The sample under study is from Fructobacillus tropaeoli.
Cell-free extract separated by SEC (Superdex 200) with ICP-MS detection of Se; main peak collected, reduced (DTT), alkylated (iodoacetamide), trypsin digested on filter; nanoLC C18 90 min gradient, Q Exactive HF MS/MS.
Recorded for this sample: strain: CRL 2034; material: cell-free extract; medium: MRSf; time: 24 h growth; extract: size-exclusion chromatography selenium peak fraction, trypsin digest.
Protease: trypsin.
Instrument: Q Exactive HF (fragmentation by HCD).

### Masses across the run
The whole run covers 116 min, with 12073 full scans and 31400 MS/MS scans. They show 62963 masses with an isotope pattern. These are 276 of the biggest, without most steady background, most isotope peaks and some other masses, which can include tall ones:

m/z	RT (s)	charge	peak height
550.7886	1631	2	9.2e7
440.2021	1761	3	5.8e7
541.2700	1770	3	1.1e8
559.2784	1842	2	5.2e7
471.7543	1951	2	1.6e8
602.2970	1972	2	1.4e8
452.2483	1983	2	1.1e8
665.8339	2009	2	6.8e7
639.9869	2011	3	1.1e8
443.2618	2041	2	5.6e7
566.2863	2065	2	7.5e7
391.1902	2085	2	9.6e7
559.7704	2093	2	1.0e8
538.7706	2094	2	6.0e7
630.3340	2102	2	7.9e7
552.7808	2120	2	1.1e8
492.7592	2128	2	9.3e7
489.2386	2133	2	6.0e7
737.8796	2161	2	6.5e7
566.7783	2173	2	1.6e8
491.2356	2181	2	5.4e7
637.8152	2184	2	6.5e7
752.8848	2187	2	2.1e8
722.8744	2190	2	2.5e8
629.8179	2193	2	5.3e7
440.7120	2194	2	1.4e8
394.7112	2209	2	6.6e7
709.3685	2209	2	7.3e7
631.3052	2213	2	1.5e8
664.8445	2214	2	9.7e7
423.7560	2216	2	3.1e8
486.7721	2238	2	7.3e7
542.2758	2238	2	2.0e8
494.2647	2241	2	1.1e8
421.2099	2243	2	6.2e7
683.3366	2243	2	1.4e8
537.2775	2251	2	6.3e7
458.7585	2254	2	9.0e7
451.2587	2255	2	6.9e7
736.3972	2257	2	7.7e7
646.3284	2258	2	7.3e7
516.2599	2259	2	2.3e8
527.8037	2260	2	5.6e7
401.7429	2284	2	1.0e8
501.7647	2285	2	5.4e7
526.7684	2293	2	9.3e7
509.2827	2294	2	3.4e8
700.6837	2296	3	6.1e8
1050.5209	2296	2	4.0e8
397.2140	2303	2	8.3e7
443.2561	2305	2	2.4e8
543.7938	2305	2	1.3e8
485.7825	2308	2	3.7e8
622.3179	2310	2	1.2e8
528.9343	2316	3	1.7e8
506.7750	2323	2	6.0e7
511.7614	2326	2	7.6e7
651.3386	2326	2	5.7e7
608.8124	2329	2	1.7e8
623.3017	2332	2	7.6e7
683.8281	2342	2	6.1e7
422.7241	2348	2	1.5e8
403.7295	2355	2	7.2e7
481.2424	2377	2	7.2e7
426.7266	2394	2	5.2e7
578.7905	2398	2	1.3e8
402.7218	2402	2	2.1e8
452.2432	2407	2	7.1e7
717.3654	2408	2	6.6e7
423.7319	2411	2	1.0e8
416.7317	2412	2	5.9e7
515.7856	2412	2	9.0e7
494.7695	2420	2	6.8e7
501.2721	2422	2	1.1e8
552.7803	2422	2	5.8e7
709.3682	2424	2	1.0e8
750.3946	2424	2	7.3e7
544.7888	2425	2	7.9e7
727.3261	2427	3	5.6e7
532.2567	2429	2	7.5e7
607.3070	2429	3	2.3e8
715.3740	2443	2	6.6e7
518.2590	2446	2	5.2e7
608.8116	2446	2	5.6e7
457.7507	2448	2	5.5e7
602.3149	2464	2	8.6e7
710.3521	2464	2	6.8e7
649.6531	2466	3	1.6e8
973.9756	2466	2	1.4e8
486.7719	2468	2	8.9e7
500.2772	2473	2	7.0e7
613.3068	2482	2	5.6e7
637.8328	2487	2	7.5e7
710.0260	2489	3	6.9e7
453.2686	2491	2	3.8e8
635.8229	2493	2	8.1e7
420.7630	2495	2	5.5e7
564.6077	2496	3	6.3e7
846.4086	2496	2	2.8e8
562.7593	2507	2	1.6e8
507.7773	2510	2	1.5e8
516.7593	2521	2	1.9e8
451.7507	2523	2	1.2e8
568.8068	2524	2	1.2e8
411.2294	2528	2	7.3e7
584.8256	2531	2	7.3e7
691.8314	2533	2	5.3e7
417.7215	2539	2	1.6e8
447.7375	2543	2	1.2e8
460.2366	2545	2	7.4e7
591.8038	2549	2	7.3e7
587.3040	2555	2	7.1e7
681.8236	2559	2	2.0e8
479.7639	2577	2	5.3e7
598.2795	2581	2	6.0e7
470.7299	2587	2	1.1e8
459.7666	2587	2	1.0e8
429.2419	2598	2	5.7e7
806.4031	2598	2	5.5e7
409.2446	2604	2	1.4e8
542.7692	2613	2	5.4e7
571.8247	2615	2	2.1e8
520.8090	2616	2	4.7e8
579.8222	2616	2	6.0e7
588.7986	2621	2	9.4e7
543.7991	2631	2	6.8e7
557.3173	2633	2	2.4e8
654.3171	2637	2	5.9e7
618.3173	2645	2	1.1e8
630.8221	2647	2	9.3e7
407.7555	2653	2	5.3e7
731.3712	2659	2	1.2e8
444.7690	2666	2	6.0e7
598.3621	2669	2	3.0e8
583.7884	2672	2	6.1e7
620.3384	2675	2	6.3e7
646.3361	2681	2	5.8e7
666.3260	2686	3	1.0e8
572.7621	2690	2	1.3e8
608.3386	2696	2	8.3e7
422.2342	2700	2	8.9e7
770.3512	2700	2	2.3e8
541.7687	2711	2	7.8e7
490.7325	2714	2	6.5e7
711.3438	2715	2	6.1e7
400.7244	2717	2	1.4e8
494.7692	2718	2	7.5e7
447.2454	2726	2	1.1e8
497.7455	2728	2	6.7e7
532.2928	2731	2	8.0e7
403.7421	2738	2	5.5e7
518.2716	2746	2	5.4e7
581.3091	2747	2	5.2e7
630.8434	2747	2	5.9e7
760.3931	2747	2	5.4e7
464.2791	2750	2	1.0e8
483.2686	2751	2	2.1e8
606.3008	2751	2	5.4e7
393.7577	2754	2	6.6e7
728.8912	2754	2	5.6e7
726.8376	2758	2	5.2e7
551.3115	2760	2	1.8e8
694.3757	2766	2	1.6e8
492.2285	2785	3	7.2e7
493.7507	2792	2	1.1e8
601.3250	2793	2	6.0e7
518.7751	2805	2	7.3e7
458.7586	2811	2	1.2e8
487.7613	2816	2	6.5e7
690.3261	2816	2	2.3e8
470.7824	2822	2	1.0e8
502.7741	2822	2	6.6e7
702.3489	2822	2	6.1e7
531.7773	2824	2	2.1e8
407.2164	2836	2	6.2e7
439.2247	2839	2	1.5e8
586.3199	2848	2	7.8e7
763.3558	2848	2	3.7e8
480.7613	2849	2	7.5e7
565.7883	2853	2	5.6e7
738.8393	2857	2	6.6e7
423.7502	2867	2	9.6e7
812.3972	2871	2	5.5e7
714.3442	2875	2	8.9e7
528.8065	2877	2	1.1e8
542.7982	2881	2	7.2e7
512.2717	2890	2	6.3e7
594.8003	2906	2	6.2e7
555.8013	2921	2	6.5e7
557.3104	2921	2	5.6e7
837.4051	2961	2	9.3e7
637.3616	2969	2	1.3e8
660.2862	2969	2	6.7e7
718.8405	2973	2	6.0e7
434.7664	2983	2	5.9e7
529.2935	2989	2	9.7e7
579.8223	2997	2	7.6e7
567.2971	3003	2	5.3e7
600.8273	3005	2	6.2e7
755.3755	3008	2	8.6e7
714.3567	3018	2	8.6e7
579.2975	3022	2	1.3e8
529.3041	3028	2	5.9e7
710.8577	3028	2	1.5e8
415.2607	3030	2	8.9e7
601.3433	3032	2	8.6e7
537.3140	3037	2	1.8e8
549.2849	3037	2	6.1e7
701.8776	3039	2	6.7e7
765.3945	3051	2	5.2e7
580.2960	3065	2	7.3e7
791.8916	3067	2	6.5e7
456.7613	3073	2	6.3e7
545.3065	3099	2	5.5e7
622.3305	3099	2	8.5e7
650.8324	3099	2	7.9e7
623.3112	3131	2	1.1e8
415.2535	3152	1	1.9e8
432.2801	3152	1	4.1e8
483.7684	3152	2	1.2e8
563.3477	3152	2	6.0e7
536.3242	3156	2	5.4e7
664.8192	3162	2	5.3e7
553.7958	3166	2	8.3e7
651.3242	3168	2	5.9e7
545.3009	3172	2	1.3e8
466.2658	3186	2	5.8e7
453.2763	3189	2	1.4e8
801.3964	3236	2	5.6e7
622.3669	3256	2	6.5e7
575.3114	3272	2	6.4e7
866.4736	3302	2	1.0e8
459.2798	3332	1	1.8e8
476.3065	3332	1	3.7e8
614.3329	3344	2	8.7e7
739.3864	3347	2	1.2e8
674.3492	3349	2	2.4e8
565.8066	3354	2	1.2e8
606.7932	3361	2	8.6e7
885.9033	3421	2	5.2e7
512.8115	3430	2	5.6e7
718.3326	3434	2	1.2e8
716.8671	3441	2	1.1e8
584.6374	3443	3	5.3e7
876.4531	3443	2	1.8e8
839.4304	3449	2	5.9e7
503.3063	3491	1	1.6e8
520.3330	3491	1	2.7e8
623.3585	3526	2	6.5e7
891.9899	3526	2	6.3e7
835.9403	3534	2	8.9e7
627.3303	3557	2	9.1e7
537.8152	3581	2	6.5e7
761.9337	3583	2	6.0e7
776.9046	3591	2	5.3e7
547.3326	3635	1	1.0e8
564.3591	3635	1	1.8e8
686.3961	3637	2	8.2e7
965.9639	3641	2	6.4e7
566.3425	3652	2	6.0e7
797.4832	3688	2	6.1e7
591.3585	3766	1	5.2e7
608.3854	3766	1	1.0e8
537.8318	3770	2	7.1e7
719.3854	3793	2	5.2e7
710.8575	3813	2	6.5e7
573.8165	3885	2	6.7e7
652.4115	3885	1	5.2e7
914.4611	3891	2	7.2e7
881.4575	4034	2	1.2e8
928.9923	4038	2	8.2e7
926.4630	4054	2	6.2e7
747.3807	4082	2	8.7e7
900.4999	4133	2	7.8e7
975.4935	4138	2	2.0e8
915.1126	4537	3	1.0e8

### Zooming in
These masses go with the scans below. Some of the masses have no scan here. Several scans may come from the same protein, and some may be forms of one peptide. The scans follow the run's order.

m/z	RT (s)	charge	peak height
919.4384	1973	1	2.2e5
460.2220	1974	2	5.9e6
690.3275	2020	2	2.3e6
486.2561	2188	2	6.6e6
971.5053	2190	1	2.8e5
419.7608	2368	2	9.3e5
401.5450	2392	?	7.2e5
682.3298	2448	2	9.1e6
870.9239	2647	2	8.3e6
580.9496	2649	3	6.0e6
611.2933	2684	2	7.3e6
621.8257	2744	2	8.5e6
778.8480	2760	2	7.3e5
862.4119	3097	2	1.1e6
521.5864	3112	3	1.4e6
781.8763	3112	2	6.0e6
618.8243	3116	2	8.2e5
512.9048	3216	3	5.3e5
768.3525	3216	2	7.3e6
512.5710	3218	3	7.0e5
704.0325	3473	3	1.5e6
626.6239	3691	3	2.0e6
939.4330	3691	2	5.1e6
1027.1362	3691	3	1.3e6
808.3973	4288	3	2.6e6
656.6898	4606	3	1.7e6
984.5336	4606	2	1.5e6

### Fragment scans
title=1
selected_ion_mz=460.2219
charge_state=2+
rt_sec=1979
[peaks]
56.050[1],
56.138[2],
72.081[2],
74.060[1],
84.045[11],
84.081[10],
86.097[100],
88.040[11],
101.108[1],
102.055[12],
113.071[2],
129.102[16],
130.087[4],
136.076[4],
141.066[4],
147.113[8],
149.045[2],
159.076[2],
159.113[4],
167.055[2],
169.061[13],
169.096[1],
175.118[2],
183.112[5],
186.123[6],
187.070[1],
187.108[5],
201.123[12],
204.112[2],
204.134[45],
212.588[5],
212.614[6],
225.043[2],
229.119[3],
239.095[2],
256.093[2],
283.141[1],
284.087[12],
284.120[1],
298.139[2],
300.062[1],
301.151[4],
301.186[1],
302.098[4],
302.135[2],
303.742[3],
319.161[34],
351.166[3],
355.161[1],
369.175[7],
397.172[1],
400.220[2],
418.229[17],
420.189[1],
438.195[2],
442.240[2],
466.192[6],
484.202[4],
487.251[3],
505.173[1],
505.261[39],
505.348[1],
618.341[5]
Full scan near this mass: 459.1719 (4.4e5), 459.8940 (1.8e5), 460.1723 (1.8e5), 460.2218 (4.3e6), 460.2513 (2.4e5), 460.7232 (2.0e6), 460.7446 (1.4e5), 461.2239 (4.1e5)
Peaks accounted for:
m/z 147.113: y1 +K
m/z 204.134: y2 +G
m/z 319.161: y3 +D
m/z 418.229: y4 +V
m/z 505.261: y5 +S
m/z 618.341: y6 +L
m/z 187.070: b2 +EG
m/z 302.098: b3 +D
m/z 129.102: y1-H2O
m/z 130.087: y1-NH3
m/z 186.123: y2-H2O
m/z 187.108: y2-NH3
m/z 301.151: y3-H2O
m/z 302.135: y3-NH3
m/z 400.220: y4-H2O
m/z 487.251: y5-H2O
m/z 169.061: b2-H2O
m/z 284.087: b3-H2O
m/z 397.172: b4-H2O
m/z 484.202: b5-H2O
m/z 102.055: a1
m/z 159.076: a2
m/z 183.112: int(LS-H2O)
m/z 201.123: int(LS)
m/z 229.119: int(DL)
m/z 72.081: immonium V
m/z 84.045: immonium E-H2O
m/z 84.081: immonium K-NH3
m/z 86.097: immonium L/I
m/z 88.040: immonium D
m/z 101.108: immonium K
ID: EGDLSVDGK 99%
Protein: Proline--tRNA ligase (proS, A0ABM9MRV8)

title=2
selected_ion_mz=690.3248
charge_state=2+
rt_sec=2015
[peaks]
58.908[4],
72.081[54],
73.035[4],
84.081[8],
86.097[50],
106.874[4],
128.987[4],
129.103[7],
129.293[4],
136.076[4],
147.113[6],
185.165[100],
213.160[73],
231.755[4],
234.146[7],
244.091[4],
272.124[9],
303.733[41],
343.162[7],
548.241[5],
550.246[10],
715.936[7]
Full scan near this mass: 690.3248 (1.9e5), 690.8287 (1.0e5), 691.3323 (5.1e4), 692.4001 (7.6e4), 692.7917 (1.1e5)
Peaks accounted for:
m/z 147.113: y1 +K
m/z 234.146: y2 +S
m/z 550.246: y6
m/z 213.160: b2 +VI
m/z 129.103: y1-H2O
m/z 185.165: a2
m/z 244.091: int(GDA)
m/z 272.124: int(VGD)
m/z 343.162: int(VGDA)
m/z 72.081: immonium V
m/z 84.081: immonium K-NH3
m/z 86.097: immonium L/I
ID: VIVGDAGAM(+15.99)GGSDSK 90%
Protein: Proline--tRNA ligase (proS, A0ABM9MRV8)

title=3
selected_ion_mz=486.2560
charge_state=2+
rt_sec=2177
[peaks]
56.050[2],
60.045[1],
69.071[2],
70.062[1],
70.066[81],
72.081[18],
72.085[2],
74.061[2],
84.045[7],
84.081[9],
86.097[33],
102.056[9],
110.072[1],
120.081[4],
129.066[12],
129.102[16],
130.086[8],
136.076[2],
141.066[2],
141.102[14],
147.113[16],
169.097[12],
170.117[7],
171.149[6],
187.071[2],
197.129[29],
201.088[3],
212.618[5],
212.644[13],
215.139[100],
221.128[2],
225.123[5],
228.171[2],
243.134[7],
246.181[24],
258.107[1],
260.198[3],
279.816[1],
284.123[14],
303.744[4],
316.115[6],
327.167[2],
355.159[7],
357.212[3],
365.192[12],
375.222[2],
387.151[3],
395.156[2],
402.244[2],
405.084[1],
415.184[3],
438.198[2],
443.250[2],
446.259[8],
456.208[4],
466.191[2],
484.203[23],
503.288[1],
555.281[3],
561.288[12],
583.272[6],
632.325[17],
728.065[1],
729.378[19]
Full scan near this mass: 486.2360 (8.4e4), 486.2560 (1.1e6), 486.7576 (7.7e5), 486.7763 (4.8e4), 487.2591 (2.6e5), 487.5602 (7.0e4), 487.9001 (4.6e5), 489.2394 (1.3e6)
Peaks accounted for:
m/z 147.113: y1 +K
m/z 246.181: y2 +V
m/z 375.222: y3 +E
m/z 446.259: y4 +A
m/z 561.288: y5 +D
m/z 632.325: y6 +A
m/z 729.378: y7 +P
m/z 365.192: y7 2+
m/z 243.134: b2 +EI
m/z 129.102: y1-H2O
m/z 130.086: y1-NH3
m/z 228.171: y2-H2O
m/z 357.212: y3-H2O
m/z 225.123: b2-H2O
m/z 102.056: a1
m/z 215.139: a2
m/z 141.102: int(PA-CO)
m/z 169.097: int(PA)
m/z 187.071: int(AD)
m/z 201.088: int(AE)
m/z 258.107: int(ADA)
m/z 284.123: int(PAD)
m/z 316.115: int(DAE)
m/z 355.159: int(PADA)
m/z 387.151: int(ADAE)
m/z 415.184: int(DAEV)
m/z 484.203: int(PADAE)
m/z 583.272: int(PADAEV)
m/z 70.066: immonium P
m/z 72.081: immonium V
m/z 84.045: immonium E-H2O
m/z 84.081: immonium K-NH3
m/z 86.097: immonium L/I
ID: EIPADAEVK 99%
Protein: Proline--tRNA ligase (proS, A0ABM9MRV8)

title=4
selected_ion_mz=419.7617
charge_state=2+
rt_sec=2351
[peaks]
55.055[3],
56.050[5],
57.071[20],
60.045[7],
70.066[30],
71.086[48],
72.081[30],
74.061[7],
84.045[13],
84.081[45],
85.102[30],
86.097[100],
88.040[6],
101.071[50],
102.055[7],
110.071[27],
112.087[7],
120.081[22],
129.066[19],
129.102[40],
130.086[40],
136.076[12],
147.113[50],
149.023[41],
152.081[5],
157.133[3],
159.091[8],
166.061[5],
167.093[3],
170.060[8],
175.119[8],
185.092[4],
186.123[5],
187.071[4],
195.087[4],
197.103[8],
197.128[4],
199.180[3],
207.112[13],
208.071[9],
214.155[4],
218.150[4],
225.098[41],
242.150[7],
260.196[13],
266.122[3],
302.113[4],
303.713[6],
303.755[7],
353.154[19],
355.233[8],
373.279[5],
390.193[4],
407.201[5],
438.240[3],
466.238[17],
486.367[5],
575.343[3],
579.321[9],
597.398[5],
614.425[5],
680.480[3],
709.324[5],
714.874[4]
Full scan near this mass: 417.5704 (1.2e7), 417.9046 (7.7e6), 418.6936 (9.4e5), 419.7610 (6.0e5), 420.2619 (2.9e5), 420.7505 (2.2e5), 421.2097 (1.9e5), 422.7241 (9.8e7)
Peaks accounted for:
m/z 147.113: y1 +K
m/z 260.196: y2 +L
m/z 373.279: y3 +L
m/z 486.367: y4 +L
m/z 614.425: y5 +Q
m/z 225.098: b2 +SH
m/z 353.154: b3 +Q
m/z 466.238: b4 +L
m/z 579.321: b5 +L
m/z 129.102: y1-H2O
m/z 130.086: y1-NH3
m/z 597.398: y5-NH3
m/z 60.045: a1
m/z 197.103: a2
m/z 355.233: int(QLL)
m/z 84.045: immonium Q-NH3
m/z 84.081: immonium K-NH3
m/z 86.097: immonium L/I
m/z 101.071: immonium Q
m/z 110.071: immonium H
ID: SHQLLLK 99%
Protein: Proline--tRNA ligase (proS, A0ABM9MRV8)

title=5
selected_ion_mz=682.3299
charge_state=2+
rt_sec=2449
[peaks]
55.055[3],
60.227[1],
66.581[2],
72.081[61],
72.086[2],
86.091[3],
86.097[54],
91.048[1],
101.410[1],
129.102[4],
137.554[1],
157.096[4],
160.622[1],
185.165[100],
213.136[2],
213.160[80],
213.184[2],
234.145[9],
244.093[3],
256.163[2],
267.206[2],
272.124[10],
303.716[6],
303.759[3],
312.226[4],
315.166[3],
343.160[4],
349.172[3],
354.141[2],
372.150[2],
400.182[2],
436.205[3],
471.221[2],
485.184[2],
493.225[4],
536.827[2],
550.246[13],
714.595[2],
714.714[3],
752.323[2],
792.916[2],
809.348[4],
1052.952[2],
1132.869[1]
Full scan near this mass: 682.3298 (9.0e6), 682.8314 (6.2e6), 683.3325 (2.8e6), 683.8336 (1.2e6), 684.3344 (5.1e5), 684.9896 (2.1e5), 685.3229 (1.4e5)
Relative to scan 2, this peptide measures about 15.99 Da lighter. The peaks in common include that scan's b2, y2 and y6.
Peaks accounted for:
m/z 234.145: y2 +SK
m/z 349.172: y3 +D
m/z 436.205: y4 +S
m/z 493.225: y5 +G
m/z 550.246: y6 +G
m/z 752.323: y8 +AM
m/z 809.348: y9 +G
m/z 213.160: b2 +VI
m/z 312.226: b3 +V
m/z 129.102: y1-H2O
m/z 185.165: a2
m/z 157.096: int(VG)
m/z 244.093: int(GDA)
m/z 272.124: int(VGD)
m/z 343.160: int(VGDA)
m/z 72.081: immonium V
m/z 86.097: immonium L/I
ID: VIVGDAGAMGGSDSK 99%
Protein: Proline--tRNA ligase (proS, A0ABM9MRV8)

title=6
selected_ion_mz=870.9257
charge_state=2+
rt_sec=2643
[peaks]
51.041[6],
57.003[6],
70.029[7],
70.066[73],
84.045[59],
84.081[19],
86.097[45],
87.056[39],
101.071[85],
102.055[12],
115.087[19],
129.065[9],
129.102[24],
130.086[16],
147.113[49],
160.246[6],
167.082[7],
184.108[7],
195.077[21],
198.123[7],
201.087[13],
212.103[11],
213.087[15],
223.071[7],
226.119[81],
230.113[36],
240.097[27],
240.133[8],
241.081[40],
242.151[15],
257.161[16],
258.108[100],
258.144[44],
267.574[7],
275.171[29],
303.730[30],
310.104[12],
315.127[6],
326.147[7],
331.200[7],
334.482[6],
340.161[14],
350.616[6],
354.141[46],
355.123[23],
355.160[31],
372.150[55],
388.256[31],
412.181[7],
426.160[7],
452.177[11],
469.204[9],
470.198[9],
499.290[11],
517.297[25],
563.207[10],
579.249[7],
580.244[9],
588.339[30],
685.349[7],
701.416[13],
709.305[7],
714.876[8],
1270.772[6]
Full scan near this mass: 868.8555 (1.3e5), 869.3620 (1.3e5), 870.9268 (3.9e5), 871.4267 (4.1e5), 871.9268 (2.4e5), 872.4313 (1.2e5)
Peaks accounted for:
m/z 147.113: y1 +K
m/z 275.171: y2 +Q
m/z 388.256: y3 +L
m/z 517.297: y4 +E
m/z 588.339: y5 +A
m/z 701.416: y6 +L
m/z 685.349: y12 2+
m/z 258.108: b2 +QE
m/z 372.150: b3 +N
m/z 469.204: b4 +P
m/z 129.102: y1-H2O
m/z 130.086: y1-NH3
m/z 257.161: y2-H2O
m/z 258.144: y2-NH3
m/z 499.290: y4-H2O
m/z 240.097: b2-H2O
m/z 241.081: b2-NH3
m/z 354.141: b3-H2O
m/z 355.123: b3-NH3
m/z 452.177: b4-NH3
m/z 579.249: b5-H2O
m/z 101.071: a1
m/z 230.113: a2
m/z 184.108: int(NP-CO)
m/z 198.123: int(PQ-CO)
m/z 201.087: int(AE)
m/z 212.103: int(NP)
m/z 226.119: int(PQ)
m/z 242.151: int(LQ)
m/z 315.127: int(QEG)
m/z 340.161: int(NPQ)
m/z 355.160: int(PQE)
m/z 412.181: int(PQEG)
m/z 70.066: immonium P
m/z 84.045: immonium E-H2O
m/z 84.081: immonium K-NH3
m/z 86.097: immonium L/I
m/z 87.056: immonium N
m/z 102.055: immonium E
ID: QENPQEGQELAELQK 99%
Protein: Proline--tRNA ligase (proS, A0ABM9MRV8)

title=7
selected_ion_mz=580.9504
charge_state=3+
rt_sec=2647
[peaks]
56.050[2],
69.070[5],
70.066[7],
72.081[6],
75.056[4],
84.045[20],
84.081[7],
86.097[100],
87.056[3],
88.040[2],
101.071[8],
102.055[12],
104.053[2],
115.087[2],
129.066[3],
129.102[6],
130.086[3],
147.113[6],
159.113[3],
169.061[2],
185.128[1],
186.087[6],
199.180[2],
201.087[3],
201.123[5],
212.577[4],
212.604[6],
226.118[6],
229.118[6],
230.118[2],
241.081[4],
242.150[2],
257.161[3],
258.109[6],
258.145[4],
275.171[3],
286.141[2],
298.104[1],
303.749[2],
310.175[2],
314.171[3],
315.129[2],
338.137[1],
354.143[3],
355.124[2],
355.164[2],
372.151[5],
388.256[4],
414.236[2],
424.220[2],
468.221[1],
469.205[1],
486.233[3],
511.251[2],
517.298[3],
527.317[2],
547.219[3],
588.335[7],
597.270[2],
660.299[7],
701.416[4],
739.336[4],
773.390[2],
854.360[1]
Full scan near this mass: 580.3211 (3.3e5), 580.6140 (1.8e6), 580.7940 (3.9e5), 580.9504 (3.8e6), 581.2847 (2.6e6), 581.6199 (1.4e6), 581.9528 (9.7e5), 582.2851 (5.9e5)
Same neutral mass as scan 6, at another charge and at about the same time. Shared peaks include that scan's b3, b4, y1, y2, y3, y4, y5 and y6.
Peaks accounted for:
m/z 147.113: y1 +K
m/z 275.171: y2 +Q
m/z 388.256: y3 +L
m/z 517.298: y4 +E
m/z 588.335: y5 +A
m/z 701.416: y6 +L
m/z 258.109: b2 +QE
m/z 372.151: b3 +N
m/z 469.205: b4 +P
m/z 129.102: y1-H2O
m/z 130.086: y1-NH3
m/z 257.161: y2-H2O
m/z 258.145: y2-NH3
m/z 241.081: b2-NH3
m/z 354.143: b3-H2O
m/z 355.124: b3-NH3
m/z 101.071: a1
m/z 185.128: int(LA)
m/z 186.087: int(GQ)
m/z 201.087: int(AE)
m/z 226.118: int(PQ)
m/z 242.150: int(LQ)
m/z 314.171: int(ELA)
m/z 315.129: int(QEG)
m/z 355.164: int(PQE)
m/z 70.066: immonium P
m/z 84.045: immonium E-H2O
m/z 84.081: immonium K-NH3
m/z 86.097: immonium L/I
m/z 87.056: immonium N
m/z 102.055: immonium E
ID: QENPQEGQELAELQK 99%
Protein: Proline--tRNA ligase (proS, A0ABM9MRV8)

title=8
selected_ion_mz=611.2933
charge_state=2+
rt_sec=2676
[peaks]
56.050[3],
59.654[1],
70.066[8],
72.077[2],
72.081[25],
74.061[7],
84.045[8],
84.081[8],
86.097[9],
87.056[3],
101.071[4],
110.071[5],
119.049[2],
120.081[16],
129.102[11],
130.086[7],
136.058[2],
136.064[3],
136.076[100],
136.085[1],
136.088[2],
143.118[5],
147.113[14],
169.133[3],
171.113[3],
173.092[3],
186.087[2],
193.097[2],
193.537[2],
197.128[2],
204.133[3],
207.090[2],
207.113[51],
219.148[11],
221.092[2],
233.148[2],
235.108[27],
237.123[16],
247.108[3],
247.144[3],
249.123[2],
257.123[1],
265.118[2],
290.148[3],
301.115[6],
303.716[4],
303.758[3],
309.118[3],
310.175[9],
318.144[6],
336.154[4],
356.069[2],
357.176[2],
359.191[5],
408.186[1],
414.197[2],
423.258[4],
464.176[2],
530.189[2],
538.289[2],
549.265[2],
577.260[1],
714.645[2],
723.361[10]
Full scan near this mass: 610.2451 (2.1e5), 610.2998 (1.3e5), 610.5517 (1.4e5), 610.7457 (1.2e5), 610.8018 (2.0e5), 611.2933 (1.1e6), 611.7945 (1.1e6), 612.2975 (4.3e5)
Peaks accounted for:
m/z 147.113: y1 +K
m/z 310.175: y2 +Y
m/z 423.258: y3 +L
m/z 538.289: y4 +D
m/z 723.361: y6 +GQ
m/z 235.108: b2 +YA
m/z 336.154: b3 +T
m/z 129.102: y1-H2O
m/z 130.086: y1-NH3
m/z 318.144: b3-H2O
m/z 207.113: a2
m/z 173.092: int(AT)
m/z 186.087: int(GQ)
m/z 193.097: int(YG-CO)
m/z 221.092: int(YG)
m/z 237.123: int(TY-CO)
m/z 247.108: int(TY-H2O)
m/z 265.118: int(TY)
m/z 301.115: int(GQD)
m/z 357.176: int(QDL)
m/z 414.197: int(GQDL)
m/z 464.176: int(YGQD)
m/z 74.061: immonium T
m/z 84.045: immonium Q-NH3
m/z 84.081: immonium K-NH3
m/z 86.097: immonium L/I
m/z 101.071: immonium Q
m/z 136.076: immonium Y
ID: YATYGQDLYK 99%
Protein: Proline--tRNA ligase (proS, A0ABM9MRV8)

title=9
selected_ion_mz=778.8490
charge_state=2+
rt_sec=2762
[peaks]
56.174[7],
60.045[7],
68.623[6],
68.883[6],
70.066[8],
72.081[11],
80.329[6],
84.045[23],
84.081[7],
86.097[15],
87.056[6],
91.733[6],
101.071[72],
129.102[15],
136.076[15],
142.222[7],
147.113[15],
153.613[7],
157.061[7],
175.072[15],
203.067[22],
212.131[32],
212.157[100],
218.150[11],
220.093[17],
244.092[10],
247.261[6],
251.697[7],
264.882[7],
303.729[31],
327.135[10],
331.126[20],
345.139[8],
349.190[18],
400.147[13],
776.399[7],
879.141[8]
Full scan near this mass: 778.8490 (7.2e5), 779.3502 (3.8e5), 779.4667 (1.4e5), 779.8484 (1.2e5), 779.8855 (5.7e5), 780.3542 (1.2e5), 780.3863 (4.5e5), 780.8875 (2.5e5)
Peaks accounted for:
m/z 147.113: y1 +K
m/z 218.150: y2 +A
m/z 349.190: y3 +M
m/z 776.399: y7
m/z 203.067: b2 +SD
m/z 331.126: b3 +Q
m/z 129.102: y1-H2O
m/z 400.147: b4-H2O
m/z 60.045: a1
m/z 175.072: a2
m/z 345.139: int(QSE)
m/z 84.045: immonium E-H2O
m/z 84.081: immonium K-NH3
m/z 86.097: immonium L/I
m/z 87.056: immonium N
m/z 101.071: immonium Q
m/z 136.076: immonium Y
ID: SDQSEYAANLEMAK 90%
Protein: Proline--tRNA ligase (proS, A0ABM9MRV8)

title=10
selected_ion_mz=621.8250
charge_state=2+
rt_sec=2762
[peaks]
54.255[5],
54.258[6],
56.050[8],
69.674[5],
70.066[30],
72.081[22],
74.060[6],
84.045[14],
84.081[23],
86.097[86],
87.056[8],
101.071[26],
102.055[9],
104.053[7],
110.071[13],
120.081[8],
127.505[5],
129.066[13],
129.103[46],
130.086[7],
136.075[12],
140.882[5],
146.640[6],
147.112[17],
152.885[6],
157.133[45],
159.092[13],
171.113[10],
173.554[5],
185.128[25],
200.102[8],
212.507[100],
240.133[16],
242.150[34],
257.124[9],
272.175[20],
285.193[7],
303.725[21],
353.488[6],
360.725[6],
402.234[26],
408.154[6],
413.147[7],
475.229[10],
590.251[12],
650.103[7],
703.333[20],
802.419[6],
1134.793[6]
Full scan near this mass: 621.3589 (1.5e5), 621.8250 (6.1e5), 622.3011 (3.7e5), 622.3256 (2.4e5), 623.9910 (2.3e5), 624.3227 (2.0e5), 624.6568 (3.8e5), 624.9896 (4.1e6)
Peaks accounted for:
m/z 475.229: y4
m/z 590.251: y5 +D
m/z 703.333: y6 +L
m/z 802.419: y7 +V
m/z 185.128: b2 +AL
m/z 242.150: b3 +G
m/z 157.133: a2
m/z 257.124: int(GAQ)
m/z 72.081: immonium V
m/z 84.045: immonium E-H2O
m/z 86.097: immonium L/I
m/z 87.056: immonium N
m/z 101.071: immonium Q
m/z 102.055: immonium E
ID: ALGAQVLDENGR 99%
Protein: Proline--tRNA ligase (proS, A0ABM9MRV8)

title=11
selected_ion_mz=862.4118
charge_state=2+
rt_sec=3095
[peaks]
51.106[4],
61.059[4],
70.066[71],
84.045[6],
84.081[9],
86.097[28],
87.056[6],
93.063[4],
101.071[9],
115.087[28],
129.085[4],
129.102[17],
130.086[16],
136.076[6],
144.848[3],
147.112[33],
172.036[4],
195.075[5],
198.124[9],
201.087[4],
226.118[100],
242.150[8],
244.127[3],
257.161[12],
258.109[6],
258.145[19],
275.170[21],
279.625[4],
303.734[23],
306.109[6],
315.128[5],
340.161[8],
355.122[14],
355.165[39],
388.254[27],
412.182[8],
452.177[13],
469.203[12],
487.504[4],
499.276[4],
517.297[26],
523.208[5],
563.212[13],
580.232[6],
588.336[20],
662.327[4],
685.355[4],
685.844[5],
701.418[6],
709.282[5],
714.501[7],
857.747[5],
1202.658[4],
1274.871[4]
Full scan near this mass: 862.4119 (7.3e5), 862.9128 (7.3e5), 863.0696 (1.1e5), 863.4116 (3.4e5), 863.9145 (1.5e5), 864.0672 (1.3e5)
Relative to scan 7, the neutral mass is about 17.02 Da lighter. The peaks in common include scan 7's y1, y2, y3, y4, y5 and y6. Shifted by that mass: that scan's b3 to 355.122, b4 to 452.177.
Peaks accounted for:
m/z 147.112: y1 +K
m/z 275.170: y2 +Q
m/z 388.254: y3 +L
m/z 517.297: y4 +E
m/z 588.336: y5 +A
m/z 701.418: y6 +L
m/z 685.355: y12 2+
m/z 355.122: b3 +(-17.03)-QEN
m/z 452.177: b4 +P
m/z 580.232: b5 +Q
m/z 709.282: b6 +E
m/z 129.102: y1-H2O
m/z 130.086: y1-NH3
m/z 257.161: y2-H2O
m/z 258.145: y2-NH3
m/z 499.276: y9-H2O 2+
m/z 563.212: b5-NH3
m/z 84.045: a1
m/z 198.124: int(PQ-CO)
m/z 201.087: int(AE)
m/z 226.118: int(PQ)
m/z 242.150: int(LQ)
m/z 258.109: int(QE)
m/z 315.128: int(QEG)
m/z 340.161: int(NPQ)
m/z 412.182: int(PQEG)
m/z 469.203: int(ENPQ)
m/z 70.066: immonium P
m/z 84.081: immonium K-NH3
m/z 86.097: immonium L/I
m/z 87.056: immonium N
m/z 101.071: immonium Q
ID: (-17.03)-QENPQEGQELAELQK 99%
Protein: Proline--tRNA ligase (proS, A0ABM9MRV8)

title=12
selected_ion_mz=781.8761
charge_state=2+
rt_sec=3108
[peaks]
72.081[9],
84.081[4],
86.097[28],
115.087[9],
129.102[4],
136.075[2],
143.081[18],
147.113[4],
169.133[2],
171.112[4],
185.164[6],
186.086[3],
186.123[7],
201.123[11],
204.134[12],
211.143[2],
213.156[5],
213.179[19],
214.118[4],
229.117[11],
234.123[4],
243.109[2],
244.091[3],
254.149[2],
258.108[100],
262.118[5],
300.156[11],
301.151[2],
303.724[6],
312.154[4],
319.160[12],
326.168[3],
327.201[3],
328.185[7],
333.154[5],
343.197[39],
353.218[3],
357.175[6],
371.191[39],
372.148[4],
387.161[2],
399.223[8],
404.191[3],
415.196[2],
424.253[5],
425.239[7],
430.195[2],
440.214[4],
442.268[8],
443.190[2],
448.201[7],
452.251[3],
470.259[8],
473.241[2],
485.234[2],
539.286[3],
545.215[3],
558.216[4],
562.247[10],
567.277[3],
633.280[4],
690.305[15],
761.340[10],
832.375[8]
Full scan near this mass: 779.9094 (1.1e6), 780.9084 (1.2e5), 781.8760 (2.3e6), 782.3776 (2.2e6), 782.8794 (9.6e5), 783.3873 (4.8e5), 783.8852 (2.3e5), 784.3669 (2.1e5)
Peaks accounted for:
m/z 147.113: y1 +K
m/z 204.134: y2 +G
m/z 319.160: y3 +D
m/z 448.201: y4 +E
m/z 562.247: y5 +N
m/z 633.280: y6 +A
m/z 690.305: y7 +G
m/z 761.340: y8 +A
m/z 832.375: y9 +A
m/z 143.081: b2 +AA
m/z 258.108: b3 +D
m/z 371.191: b4 +L
m/z 470.259: b5 +V
m/z 129.102: y1-H2O
m/z 186.123: y2-H2O
m/z 301.151: y3-H2O
m/z 430.195: y4-H2O
m/z 545.215: y5-NH3
m/z 452.251: b5-H2O
m/z 567.277: b6-NH3
m/z 115.087: a2
m/z 343.197: a4
m/z 442.268: a5
m/z 186.086: int(AN)
m/z 201.123: int(DL-CO)
m/z 214.118: int(VN)
m/z 229.117: int(DL)
m/z 234.123: int(NF-CO)
m/z 243.109: int(GAN)
m/z 244.091: int(NE)
m/z 262.118: int(NF)
m/z 300.156: int(ADL)
m/z 327.201: int(LVN)
m/z 328.185: int(DLV)
m/z 333.154: int(NFA)
m/z 372.148: int(GANE)
m/z 399.223: int(ADLV)
m/z 404.191: int(NFAA)
m/z 72.081: immonium V
m/z 84.081: immonium K-NH3
m/z 86.097: immonium L/I
ID: AADLVNFAAGANEDGK 99%
Protein: Proline--tRNA ligase (proS, A0ABM9MRV8)

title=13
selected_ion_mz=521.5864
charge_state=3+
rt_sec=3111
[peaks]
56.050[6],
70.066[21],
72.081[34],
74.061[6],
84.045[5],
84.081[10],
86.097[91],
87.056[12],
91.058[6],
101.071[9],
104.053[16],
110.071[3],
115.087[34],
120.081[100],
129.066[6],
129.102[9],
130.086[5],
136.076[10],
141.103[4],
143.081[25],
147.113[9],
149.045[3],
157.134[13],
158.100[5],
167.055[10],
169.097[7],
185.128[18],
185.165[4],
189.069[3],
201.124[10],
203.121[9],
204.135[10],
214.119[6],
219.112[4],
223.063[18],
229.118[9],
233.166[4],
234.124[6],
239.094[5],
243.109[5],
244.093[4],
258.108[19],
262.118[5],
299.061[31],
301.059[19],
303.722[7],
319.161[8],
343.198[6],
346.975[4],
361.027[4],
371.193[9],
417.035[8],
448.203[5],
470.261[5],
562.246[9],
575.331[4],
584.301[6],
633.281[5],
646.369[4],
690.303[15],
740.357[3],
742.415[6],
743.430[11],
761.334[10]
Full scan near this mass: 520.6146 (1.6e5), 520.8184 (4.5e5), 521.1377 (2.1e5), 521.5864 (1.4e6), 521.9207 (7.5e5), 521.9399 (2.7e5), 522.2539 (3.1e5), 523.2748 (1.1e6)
The same neutral mass as scan 12, in a different charge state and at about the same time. Recurring here: that scan's y1, y2, y3, y4, y5, y6, y7 and y8.
Peaks accounted for:
m/z 147.113: y1 +K
m/z 74.061: y1 2+
m/z 204.135: y2 +G
m/z 319.161: y3 +D
m/z 448.203: y4 +E
m/z 562.246: y5 +N
m/z 633.281: y6 +A
m/z 690.303: y7 +G
m/z 761.334: y8 +A
m/z 143.081: b2 +AA
m/z 258.108: b3 +D
m/z 371.193: b4 +L
m/z 470.261: b5 +V
m/z 584.301: b6 +N
m/z 129.102: y1-H2O
m/z 130.086: y1-NH3
m/z 115.087: a2
m/z 343.198: a4
m/z 101.071: int(AG-CO)
m/z 129.066: int(AG)
m/z 201.124: int(DL-CO)
m/z 214.119: int(VN)
m/z 219.112: int(FA)
m/z 229.118: int(DL)
m/z 234.124: int(NF-CO)
m/z 243.109: int(GAN)
m/z 244.093: int(NE)
m/z 262.118: int(NF)
m/z 72.081: immonium V
m/z 84.045: immonium E-H2O
m/z 84.081: immonium K-NH3
m/z 86.097: immonium L/I
m/z 87.056: immonium N
m/z 120.081: immonium F
ID: AADLVNFAAGANEDGK 99%
Protein: Proline--tRNA ligase (proS, A0ABM9MRV8)

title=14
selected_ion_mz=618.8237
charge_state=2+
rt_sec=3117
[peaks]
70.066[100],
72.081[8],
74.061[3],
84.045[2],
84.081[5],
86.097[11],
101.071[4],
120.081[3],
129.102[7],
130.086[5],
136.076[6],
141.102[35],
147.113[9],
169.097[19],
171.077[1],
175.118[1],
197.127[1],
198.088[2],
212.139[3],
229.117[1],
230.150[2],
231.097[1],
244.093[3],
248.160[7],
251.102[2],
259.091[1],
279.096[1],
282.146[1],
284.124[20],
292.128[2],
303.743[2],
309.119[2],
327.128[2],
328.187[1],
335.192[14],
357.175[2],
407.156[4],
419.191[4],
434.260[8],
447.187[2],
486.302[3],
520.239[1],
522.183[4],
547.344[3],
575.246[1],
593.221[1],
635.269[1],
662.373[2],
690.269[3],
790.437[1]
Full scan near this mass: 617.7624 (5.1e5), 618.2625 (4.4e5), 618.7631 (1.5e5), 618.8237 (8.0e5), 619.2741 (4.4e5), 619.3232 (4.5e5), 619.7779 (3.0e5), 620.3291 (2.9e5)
Peaks accounted for:
m/z 175.118: y1 +R
m/z 486.302: y4 +PTL
m/z 198.088: b2-H2O
m/z 327.128: b3-NH3
m/z 101.071: a1
m/z 70.066: immonium P
m/z 74.061: immonium T
m/z 84.045: immonium Q-NH3
m/z 86.097: immonium L/I
m/z 120.081: immonium F
ID: QSQLFM(+15.99)PTLR 60%
Protein: Proline--tRNA ligase (proS, A0ABM9MRV8), if the peptide is right

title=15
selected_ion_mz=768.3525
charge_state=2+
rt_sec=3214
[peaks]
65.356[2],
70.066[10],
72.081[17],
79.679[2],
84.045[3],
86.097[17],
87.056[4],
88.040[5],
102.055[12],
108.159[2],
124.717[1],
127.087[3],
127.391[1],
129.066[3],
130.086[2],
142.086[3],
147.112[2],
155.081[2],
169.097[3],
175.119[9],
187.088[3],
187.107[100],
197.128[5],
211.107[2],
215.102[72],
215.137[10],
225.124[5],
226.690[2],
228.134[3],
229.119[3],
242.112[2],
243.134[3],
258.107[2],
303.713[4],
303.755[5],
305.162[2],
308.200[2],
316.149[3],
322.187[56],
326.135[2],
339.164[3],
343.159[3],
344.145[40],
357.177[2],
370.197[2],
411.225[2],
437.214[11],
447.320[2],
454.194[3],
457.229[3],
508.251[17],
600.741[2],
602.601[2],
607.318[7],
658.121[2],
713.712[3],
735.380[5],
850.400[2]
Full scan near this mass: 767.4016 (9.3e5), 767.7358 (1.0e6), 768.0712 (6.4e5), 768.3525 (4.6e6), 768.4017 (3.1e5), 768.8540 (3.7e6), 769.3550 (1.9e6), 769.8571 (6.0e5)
Peaks accounted for:
m/z 175.119: y1 +R
m/z 322.187: y2 +F
m/z 437.214: y3 +D
m/z 508.251: y4 +A
m/z 607.318: y5 +V
m/z 735.380: y6 +Q
m/z 850.400: y7 +D
m/z 215.102: b2 +DV
m/z 344.145: b3 +E
m/z 457.229: b4 +L
m/z 305.162: y2-NH3
m/z 326.135: b3-H2O
m/z 88.040: a1
m/z 187.107: a2
m/z 316.149: a3
m/z 211.107: int(VE-H2O)
m/z 215.137: int(EL-CO)
m/z 225.124: int(EL-H2O)
m/z 228.134: int(LN)
m/z 229.119: int(VE)
m/z 243.134: int(EL)
m/z 339.164: int(ELN-H2O)
m/z 343.159: int(LND)
m/z 357.177: int(ELN)
m/z 72.081: immonium V
m/z 84.045: immonium E-H2O
m/z 86.097: immonium L/I
m/z 87.056: immonium N
m/z 102.055: immonium E
ID: DVELNDDQVADFR 99%
Protein: Proline--tRNA ligase (proS, A0ABM9MRV8)

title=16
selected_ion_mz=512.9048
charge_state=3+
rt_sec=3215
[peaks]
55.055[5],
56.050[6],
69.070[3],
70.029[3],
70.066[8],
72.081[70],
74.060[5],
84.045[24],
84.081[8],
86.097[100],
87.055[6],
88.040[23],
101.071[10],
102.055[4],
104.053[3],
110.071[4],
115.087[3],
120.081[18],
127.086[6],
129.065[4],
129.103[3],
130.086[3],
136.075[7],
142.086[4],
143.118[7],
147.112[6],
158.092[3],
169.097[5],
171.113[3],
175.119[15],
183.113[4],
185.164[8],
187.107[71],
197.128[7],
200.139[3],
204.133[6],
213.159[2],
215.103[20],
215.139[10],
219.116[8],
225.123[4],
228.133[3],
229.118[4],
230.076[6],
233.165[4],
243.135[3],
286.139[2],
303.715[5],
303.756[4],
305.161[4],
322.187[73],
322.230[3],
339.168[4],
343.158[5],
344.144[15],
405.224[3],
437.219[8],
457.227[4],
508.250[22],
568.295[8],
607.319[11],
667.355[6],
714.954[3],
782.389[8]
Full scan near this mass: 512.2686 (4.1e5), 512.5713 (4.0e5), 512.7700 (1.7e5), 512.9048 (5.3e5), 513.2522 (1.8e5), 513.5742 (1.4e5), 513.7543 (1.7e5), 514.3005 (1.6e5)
Peaks accounted for:
m/z 175.119: y1 +R
m/z 322.187: y2 +F
m/z 508.250: y4 +AD
m/z 607.319: y5 +V
m/z 215.103: b2 +DV
m/z 344.144: b3 +E
m/z 457.227: b4 +L
m/z 158.092: y1-NH3
m/z 305.161: y2-NH3
m/z 88.040: a1
m/z 187.107: a2
m/z 143.118: int(VA-CO)
m/z 171.113: int(VA)
m/z 200.139: int(LN-CO)
m/z 215.139: int(EL-CO)
m/z 225.123: int(EL-H2O)
m/z 228.133: int(LN)
m/z 229.118: int(VE)
m/z 230.076: int(ND)
m/z 243.135: int(EL)
m/z 286.139: int(VAD)
m/z 343.158: int(LND)
m/z 72.081: immonium V
m/z 84.045: immonium E-H2O
m/z 86.097: immonium L/I
m/z 87.055: immonium N
m/z 101.071: immonium Q
m/z 102.055: immonium E
m/z 120.081: immonium F
ID: DVELNDDQVADFR picked at isotope +1 99%
Protein: Proline--tRNA ligase (proS, A0ABM9MRV8)

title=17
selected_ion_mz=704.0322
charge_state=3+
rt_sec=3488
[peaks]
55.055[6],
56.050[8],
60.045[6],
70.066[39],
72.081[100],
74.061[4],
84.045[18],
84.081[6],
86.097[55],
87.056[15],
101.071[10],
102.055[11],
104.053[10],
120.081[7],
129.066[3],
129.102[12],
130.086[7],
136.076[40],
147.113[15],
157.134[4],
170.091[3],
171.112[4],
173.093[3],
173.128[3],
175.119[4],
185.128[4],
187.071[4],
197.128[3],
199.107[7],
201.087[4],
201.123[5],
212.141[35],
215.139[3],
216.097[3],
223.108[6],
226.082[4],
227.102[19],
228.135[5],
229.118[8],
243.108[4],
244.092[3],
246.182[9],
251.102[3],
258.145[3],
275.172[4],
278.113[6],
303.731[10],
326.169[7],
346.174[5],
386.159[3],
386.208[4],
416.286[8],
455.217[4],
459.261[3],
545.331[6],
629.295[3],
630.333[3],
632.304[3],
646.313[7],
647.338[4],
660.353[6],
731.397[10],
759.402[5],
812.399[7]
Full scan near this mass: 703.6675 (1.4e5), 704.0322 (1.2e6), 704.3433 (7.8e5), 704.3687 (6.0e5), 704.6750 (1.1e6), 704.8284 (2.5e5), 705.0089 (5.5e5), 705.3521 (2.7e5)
Peaks accounted for:
m/z 147.113: y1 +K
m/z 74.061: y1 2+
m/z 246.182: y2 +V
m/z 416.286: y4 +GL
m/z 545.331: y5 +E
m/z 660.353: y6 +D
m/z 731.397: y7 +A
m/z 228.135: b2 +VQ
m/z 812.399: b7
m/z 129.102: y1-H2O
m/z 130.086: y1-NH3
m/z 632.304: b6-NH3
m/z 157.134: int(LA-CO)
m/z 171.112: int(LG)
m/z 185.128: int(LA)
m/z 187.071: int(AD)
m/z 199.107: int(PE-CO)
m/z 201.123: int(EV-CO)
m/z 227.102: int(PE)
m/z 229.118: int(EV)
m/z 243.108: int(QN)
m/z 326.169: int(PEV)
m/z 455.217: int(PEVE)
m/z 70.066: immonium P
m/z 72.081: immonium V
m/z 84.045: immonium E-H2O
m/z 84.081: immonium K-NH3
m/z 86.097: immonium L/I
m/z 87.056: immonium N
m/z 101.071: immonium Q
m/z 102.055: immonium E
m/z 136.076: immonium Y
ID: VQNHLGYPEVELADEGLVK 90%
Protein: Proline--tRNA ligase (proS, A0ABM9MRV8)

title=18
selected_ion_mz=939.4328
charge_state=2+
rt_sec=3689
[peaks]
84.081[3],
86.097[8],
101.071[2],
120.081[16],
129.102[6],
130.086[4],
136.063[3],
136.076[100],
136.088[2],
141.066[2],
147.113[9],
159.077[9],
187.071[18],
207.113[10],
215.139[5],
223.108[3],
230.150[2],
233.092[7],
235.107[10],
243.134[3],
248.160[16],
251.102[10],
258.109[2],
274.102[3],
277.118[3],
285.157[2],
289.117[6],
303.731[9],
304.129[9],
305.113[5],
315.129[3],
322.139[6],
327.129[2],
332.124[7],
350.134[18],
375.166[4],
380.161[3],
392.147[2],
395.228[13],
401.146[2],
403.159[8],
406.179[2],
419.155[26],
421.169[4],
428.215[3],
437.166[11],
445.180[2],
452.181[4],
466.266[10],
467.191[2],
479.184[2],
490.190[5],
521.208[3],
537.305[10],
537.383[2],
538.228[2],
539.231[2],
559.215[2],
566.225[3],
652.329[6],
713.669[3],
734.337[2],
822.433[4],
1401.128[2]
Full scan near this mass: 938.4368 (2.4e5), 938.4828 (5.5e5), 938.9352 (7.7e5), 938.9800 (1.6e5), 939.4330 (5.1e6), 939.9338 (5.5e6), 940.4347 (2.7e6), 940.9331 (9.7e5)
Peaks accounted for:
m/z 147.113: y1 +K
m/z 248.160: y2 +T
m/z 395.228: y3 +F
m/z 466.266: y4 +A
m/z 537.305: y5 +A
m/z 652.329: y6 +D
m/z 822.433: y8 +GL
m/z 187.071: b2 +DA
m/z 350.134: b3 +Y
m/z 437.166: b4 +S
m/z 129.102: y1-H2O
m/z 130.086: y1-NH3
m/z 230.150: y2-H2O
m/z 332.124: b3-H2O
m/z 419.155: b4-H2O
m/z 566.225: b5-H2O
m/z 159.077: a2
m/z 322.139: a3
m/z 207.113: int(AY-CO)
m/z 223.108: int(YS-CO)
m/z 233.092: int(YS-H2O)
m/z 235.107: int(AY)
m/z 251.102: int(YS)
m/z 258.109: int(DAA)
m/z 274.102: int(SAD)
m/z 315.129: int(ADQ)
m/z 421.169: int(FSAD)
m/z 84.081: immonium K-NH3
m/z 86.097: immonium L/I
m/z 101.071: immonium Q
m/z 120.081: immonium F
m/z 136.076: immonium Y
ID: DAYSFSADQAGLDAAFTK 99%
Protein: Proline--tRNA ligase (proS, A0ABM9MRV8)

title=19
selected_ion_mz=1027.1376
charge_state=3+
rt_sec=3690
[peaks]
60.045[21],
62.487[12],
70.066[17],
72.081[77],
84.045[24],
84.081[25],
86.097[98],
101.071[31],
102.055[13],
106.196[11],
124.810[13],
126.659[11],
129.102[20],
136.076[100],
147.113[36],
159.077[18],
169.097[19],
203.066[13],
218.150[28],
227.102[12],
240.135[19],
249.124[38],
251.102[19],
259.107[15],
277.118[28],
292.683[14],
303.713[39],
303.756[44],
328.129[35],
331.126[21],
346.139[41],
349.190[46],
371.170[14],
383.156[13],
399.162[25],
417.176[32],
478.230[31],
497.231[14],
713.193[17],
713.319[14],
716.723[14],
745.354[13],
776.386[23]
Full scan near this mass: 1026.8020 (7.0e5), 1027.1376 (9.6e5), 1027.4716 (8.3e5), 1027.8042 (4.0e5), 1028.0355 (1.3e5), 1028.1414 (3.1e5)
Peaks accounted for:
m/z 147.113: y1 +K
m/z 218.150: y2 +A
m/z 349.190: y3 +M
m/z 478.230: y4 +E
m/z 277.118: b2 +EF
m/z 745.354: b8
m/z 129.102: y1-H2O
m/z 259.107: b2-H2O
m/z 346.139: b3-H2O
m/z 417.176: b4-H2O
m/z 102.055: a1
m/z 249.124: a2
m/z 159.077: int(SA)
m/z 169.097: int(AP)
m/z 203.066: int(SD)
m/z 240.135: int(APA)
m/z 251.102: int(YS)
m/z 331.126: int(SDQ)
m/z 497.231: int(PAAAGE)
m/z 60.045: immonium S
m/z 70.066: immonium P
m/z 72.081: immonium V
m/z 84.045: immonium E-H2O
m/z 84.081: immonium K-NH3
m/z 86.097: immonium L/I
m/z 101.071: immonium Q
m/z 136.076: immonium Y
ID: EFSAPAAAGEDTIVYSDQSEYAANLEMAK picked at isotope +1 90%
Protein: Proline--tRNA ligase (proS, A0ABM9MRV8)

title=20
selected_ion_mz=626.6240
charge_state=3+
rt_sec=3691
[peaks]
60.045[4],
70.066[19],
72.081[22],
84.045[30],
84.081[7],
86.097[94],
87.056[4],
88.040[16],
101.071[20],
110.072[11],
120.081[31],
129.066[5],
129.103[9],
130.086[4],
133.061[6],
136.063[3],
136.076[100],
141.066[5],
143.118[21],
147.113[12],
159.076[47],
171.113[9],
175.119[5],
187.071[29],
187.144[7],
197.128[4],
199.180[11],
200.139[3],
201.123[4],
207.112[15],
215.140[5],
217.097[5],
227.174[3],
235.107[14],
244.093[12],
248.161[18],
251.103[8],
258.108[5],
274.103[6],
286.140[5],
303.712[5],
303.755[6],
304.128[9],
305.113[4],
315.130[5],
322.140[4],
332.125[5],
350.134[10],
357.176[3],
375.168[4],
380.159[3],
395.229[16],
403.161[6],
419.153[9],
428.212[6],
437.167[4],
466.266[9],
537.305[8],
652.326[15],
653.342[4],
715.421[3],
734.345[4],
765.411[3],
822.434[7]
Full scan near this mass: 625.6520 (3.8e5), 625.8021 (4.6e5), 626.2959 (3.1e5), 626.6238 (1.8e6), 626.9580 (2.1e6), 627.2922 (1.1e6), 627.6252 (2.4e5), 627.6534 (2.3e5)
The same neutral mass as scan 18, in a different charge state and at about the same time. Shared peaks include scan 18's b4, y1, y2, y3, y4, y5, y6 and y8.
Peaks accounted for:
m/z 147.113: y1 +K
m/z 248.161: y2 +T
m/z 395.229: y3 +F
m/z 466.266: y4 +A
m/z 537.305: y5 +A
m/z 652.326: y6 +D
m/z 765.411: y7 +L
m/z 822.434: y8 +G
m/z 187.071: b2 +DA
m/z 350.134: b3 +Y
m/z 437.167: b4 +S
m/z 129.103: y1-H2O
m/z 130.086: y1-NH3
m/z 332.125: b3-H2O
m/z 419.153: b4-H2O
m/z 88.040: a1
m/z 159.076: a2
m/z 322.140: a3
m/z 129.066: int(AG)
m/z 143.118: int(GL-CO)
m/z 171.113: int(GL)
m/z 207.112: int(AY-CO)
m/z 235.107: int(AY)
m/z 244.093: int(DQ)
m/z 251.103: int(YS)
m/z 258.108: int(DAA)
m/z 274.103: int(SAD)
m/z 286.140: int(GLD)
m/z 315.130: int(ADQ)
m/z 357.176: int(AGLD)
m/z 60.045: immonium S
m/z 84.045: immonium Q-NH3
m/z 84.081: immonium K-NH3
m/z 86.097: immonium L/I
m/z 101.071: immonium Q
m/z 120.081: immonium F
m/z 136.076: immonium Y
ID: DAYSFSADQAGLDAAFTK 99%
Protein: Proline--tRNA ligase (proS, A0ABM9MRV8)

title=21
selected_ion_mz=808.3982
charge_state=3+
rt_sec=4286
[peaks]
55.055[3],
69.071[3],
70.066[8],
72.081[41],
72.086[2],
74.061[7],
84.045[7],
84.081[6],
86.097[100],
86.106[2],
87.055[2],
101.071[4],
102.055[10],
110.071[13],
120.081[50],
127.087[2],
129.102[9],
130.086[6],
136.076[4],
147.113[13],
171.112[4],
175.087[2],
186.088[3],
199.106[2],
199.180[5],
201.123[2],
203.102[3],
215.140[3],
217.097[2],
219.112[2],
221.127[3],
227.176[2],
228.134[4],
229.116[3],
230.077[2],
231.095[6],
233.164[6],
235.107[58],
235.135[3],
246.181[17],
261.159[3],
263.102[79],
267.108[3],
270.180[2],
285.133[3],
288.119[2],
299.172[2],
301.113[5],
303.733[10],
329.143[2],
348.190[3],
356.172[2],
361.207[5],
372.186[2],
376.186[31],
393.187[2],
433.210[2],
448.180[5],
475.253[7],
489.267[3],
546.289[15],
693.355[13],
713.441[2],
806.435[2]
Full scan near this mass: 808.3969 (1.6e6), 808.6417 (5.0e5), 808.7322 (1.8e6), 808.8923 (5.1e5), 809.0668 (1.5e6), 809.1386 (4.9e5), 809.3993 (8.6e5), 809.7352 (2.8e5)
Peaks accounted for:
m/z 147.113: y1 +K
m/z 74.061: y1 2+
m/z 246.181: y2 +V
m/z 361.207: y3 +D
m/z 475.253: y4 +N
m/z 693.355: y6 +FA
m/z 806.435: y7 +L
m/z 263.102: b2 +DF
m/z 376.186: b3 +I
m/z 489.267: b4 +L
m/z 546.289: b5 +G
m/z 129.102: y1-H2O
m/z 130.086: y1-NH3
m/z 235.107: a2
m/z 348.190: a3
m/z 171.112: int(LG)
m/z 186.088: int(AN)
m/z 199.106: int(PT)
m/z 199.180: int(IL-CO)
m/z 203.102: int(ET-CO)
m/z 219.112: int(FA)
m/z 227.176: int(IL)
m/z 230.077: int(ND)
m/z 231.095: int(ET)
m/z 233.164: int(FI-CO)
m/z 261.159: int(FI)
m/z 267.108: int(HE)
m/z 301.113: int(AND)
m/z 329.143: int(NDV)
m/z 393.187: int(GPTH)
m/z 448.180: int(FAND)
m/z 70.066: immonium P
m/z 72.081: immonium V
m/z 84.045: immonium E-H2O
m/z 84.081: immonium K-NH3
m/z 86.097: immonium L/I
m/z 87.055: immonium N
m/z 102.055: immonium E
m/z 110.071: immonium H
m/z 120.081: immonium F
ID: DFILGPTHEETFTELFANDVK 99%
Protein: Proline--tRNA ligase (proS, A0ABM9MRV8)

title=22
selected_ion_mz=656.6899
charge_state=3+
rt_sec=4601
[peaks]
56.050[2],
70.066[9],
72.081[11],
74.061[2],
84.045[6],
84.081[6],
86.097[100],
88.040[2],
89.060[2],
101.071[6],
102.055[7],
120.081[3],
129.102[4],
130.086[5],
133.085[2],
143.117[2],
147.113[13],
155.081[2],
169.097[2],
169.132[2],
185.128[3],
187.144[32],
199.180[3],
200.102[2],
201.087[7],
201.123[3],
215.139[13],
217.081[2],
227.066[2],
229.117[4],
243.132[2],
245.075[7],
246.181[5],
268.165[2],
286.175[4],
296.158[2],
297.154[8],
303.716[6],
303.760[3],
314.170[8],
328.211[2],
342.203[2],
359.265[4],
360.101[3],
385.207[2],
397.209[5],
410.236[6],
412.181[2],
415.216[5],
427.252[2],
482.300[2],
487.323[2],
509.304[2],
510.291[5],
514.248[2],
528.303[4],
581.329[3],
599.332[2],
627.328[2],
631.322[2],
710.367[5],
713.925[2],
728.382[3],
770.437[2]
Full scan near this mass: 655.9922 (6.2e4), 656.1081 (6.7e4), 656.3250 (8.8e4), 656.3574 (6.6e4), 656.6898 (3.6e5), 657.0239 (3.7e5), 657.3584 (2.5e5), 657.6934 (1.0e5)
Peaks accounted for:
m/z 147.113: y1 +K
m/z 74.061: y1 2+
m/z 246.181: y2 +V
m/z 359.265: y3 +L
m/z 487.323: y4 +Q
m/z 328.211: y6 2+ +PA
m/z 770.437: y7 +D
m/z 215.139: b2 +TI
m/z 286.175: b3 +A
m/z 415.216: b4 +E
m/z 528.303: b5 +L
m/z 599.332: b6 +A
m/z 728.382: b7 +E
m/z 129.102: y1-H2O
m/z 130.086: y1-NH3
m/z 268.165: b3-H2O
m/z 397.209: b4-H2O
m/z 510.291: b5-H2O
m/z 581.329: b6-H2O
m/z 710.367: b7-H2O
m/z 187.144: a2
m/z 169.097: int(PA)
m/z 185.128: int(IA)
m/z 200.102: int(AQ)
m/z 201.087: int(AE)
m/z 201.123: int(LD-CO)
m/z 217.081: int(DE-CO)
m/z 227.066: int(DE-H2O)
m/z 229.117: int(LD)
m/z 243.132: int(EL)
m/z 245.075: int(DE)
m/z 296.158: int(IAE-H2O)
m/z 297.154: int(PAQ)
m/z 314.170: int(IAE)
m/z 342.203: int(LLD)
m/z 360.101: int(DED)
m/z 385.207: int(AELA)
m/z 410.236: int(PAQL)
m/z 412.181: int(DPAQ)
m/z 427.252: int(IAEL)
m/z 509.304: int(PAQLV)
m/z 70.066: immonium P
m/z 72.081: immonium V
m/z 84.045: immonium E-H2O
m/z 84.081: immonium K-NH3
m/z 86.097: immonium L/I
m/z 88.040: immonium D
m/z 101.071: immonium Q
m/z 102.055: immonium E
ID: TIAELAELLDEDPAQLVK 99%
Protein: Proline--tRNA ligase (proS, A0ABM9MRV8)

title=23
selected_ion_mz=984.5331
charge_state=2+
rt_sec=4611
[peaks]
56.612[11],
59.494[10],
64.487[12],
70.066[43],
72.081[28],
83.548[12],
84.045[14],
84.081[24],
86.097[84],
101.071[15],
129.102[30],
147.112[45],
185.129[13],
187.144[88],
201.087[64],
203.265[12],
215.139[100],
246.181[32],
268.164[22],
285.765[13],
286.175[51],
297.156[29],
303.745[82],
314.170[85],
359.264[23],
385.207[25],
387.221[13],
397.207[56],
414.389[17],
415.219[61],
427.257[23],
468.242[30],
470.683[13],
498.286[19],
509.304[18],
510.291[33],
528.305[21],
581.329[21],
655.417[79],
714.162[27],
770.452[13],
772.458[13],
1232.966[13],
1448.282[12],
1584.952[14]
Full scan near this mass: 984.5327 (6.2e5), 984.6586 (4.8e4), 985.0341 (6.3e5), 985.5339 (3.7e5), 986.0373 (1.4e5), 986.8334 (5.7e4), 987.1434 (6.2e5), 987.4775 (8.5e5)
Same neutral mass as scan 22, in a different charge state and at about the same time. Recurring here: scan 22's b2, b3, b4, b5, y1, y2, y3 and y7.
Peaks accounted for:
m/z 147.112: y1 +K
m/z 246.181: y2 +V
m/z 359.264: y3 +L
m/z 655.417: y6 +PAQ
m/z 770.452: y7 +D
m/z 215.139: b2 +TI
m/z 286.175: b3 +A
m/z 415.219: b4 +E
m/z 528.305: b5 +L
m/z 129.102: y1-H2O
m/z 268.164: b3-H2O
m/z 397.207: b4-H2O
m/z 510.291: b5-H2O
m/z 581.329: b6-H2O
m/z 187.144: a2
m/z 387.221: a4
m/z 185.129: int(IA)
m/z 201.087: int(AE)
m/z 297.156: int(PAQ)
m/z 314.170: int(IAE)
m/z 385.207: int(AELA)
m/z 427.257: int(IAEL)
m/z 509.304: int(PAQLV)
m/z 70.066: immonium P
m/z 72.081: immonium V
m/z 84.045: immonium E-H2O
m/z 84.081: immonium K-NH3
m/z 86.097: immonium L/I
m/z 101.071: immonium Q
ID: TIAELAELLDEDPAQLVK 99%
Protein: Proline--tRNA ligase (proS, A0ABM9MRV8)

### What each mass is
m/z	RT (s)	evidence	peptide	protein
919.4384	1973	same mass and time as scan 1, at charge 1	EGDLSVDGK	proS
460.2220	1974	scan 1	EGDLSVDGK	proS
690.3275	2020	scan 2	VIVGDAGAM(+15.99)GGSDSK	proS
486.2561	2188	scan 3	EIPADAEVK	proS
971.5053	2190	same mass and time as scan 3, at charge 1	EIPADAEVK	proS
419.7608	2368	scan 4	SHQLLLK	proS
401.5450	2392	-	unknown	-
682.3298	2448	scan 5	VIVGDAGAMGGSDSK	proS
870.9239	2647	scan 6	QENPQEGQELAELQK	proS
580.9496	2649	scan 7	QENPQEGQELAELQK	proS
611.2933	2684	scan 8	YATYGQDLYK	proS
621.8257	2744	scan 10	ALGAQVLDENGR	proS
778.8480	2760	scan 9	SDQSEYAANLEMAK	proS
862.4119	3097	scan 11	(-17.03)-QENPQEGQELAELQK	proS
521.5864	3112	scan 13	AADLVNFAAGANEDGK	proS
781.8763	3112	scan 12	AADLVNFAAGANEDGK	proS
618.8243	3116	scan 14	QSQLFM(+15.99)PTLR (uncertain)	proS, if the peptide is right
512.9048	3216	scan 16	DVELNDDQVADFR picked at isotope +1	proS
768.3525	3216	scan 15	DVELNDDQVADFR	proS
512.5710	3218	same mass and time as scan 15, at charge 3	DVELNDDQVADFR	proS
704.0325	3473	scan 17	VQNHLGYPEVELADEGLVK	proS
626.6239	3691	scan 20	DAYSFSADQAGLDAAFTK	proS
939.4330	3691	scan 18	DAYSFSADQAGLDAAFTK	proS
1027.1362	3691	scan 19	EFSAPAAAGEDTIVYSDQSEYAANLEMAK picked at isotope +1	proS
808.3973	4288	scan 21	DFILGPTHEETFTELFANDVK	proS
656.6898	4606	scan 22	TIAELAELLDEDPAQLVK	proS
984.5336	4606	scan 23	TIAELAELLDEDPAQLVK	proS

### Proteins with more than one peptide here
- Scans 1, 2, 3, 4, 5, 6, 7, 8, 9, 10, 11, 12, 13, 15, 16, 17, 18, 19, 20, 21, 22 and 23: 15 peptides of Proline--tRNA ligase (proS, A0ABM9MRV8). These scans cover residues 13-28, 86-95, 103-123, 159-176, 194-237, 243-257, 265-282, 309-327, 354-369, 379-391, 395-403 and 427-438 of its 578 residues. Scan 14 may belong here too.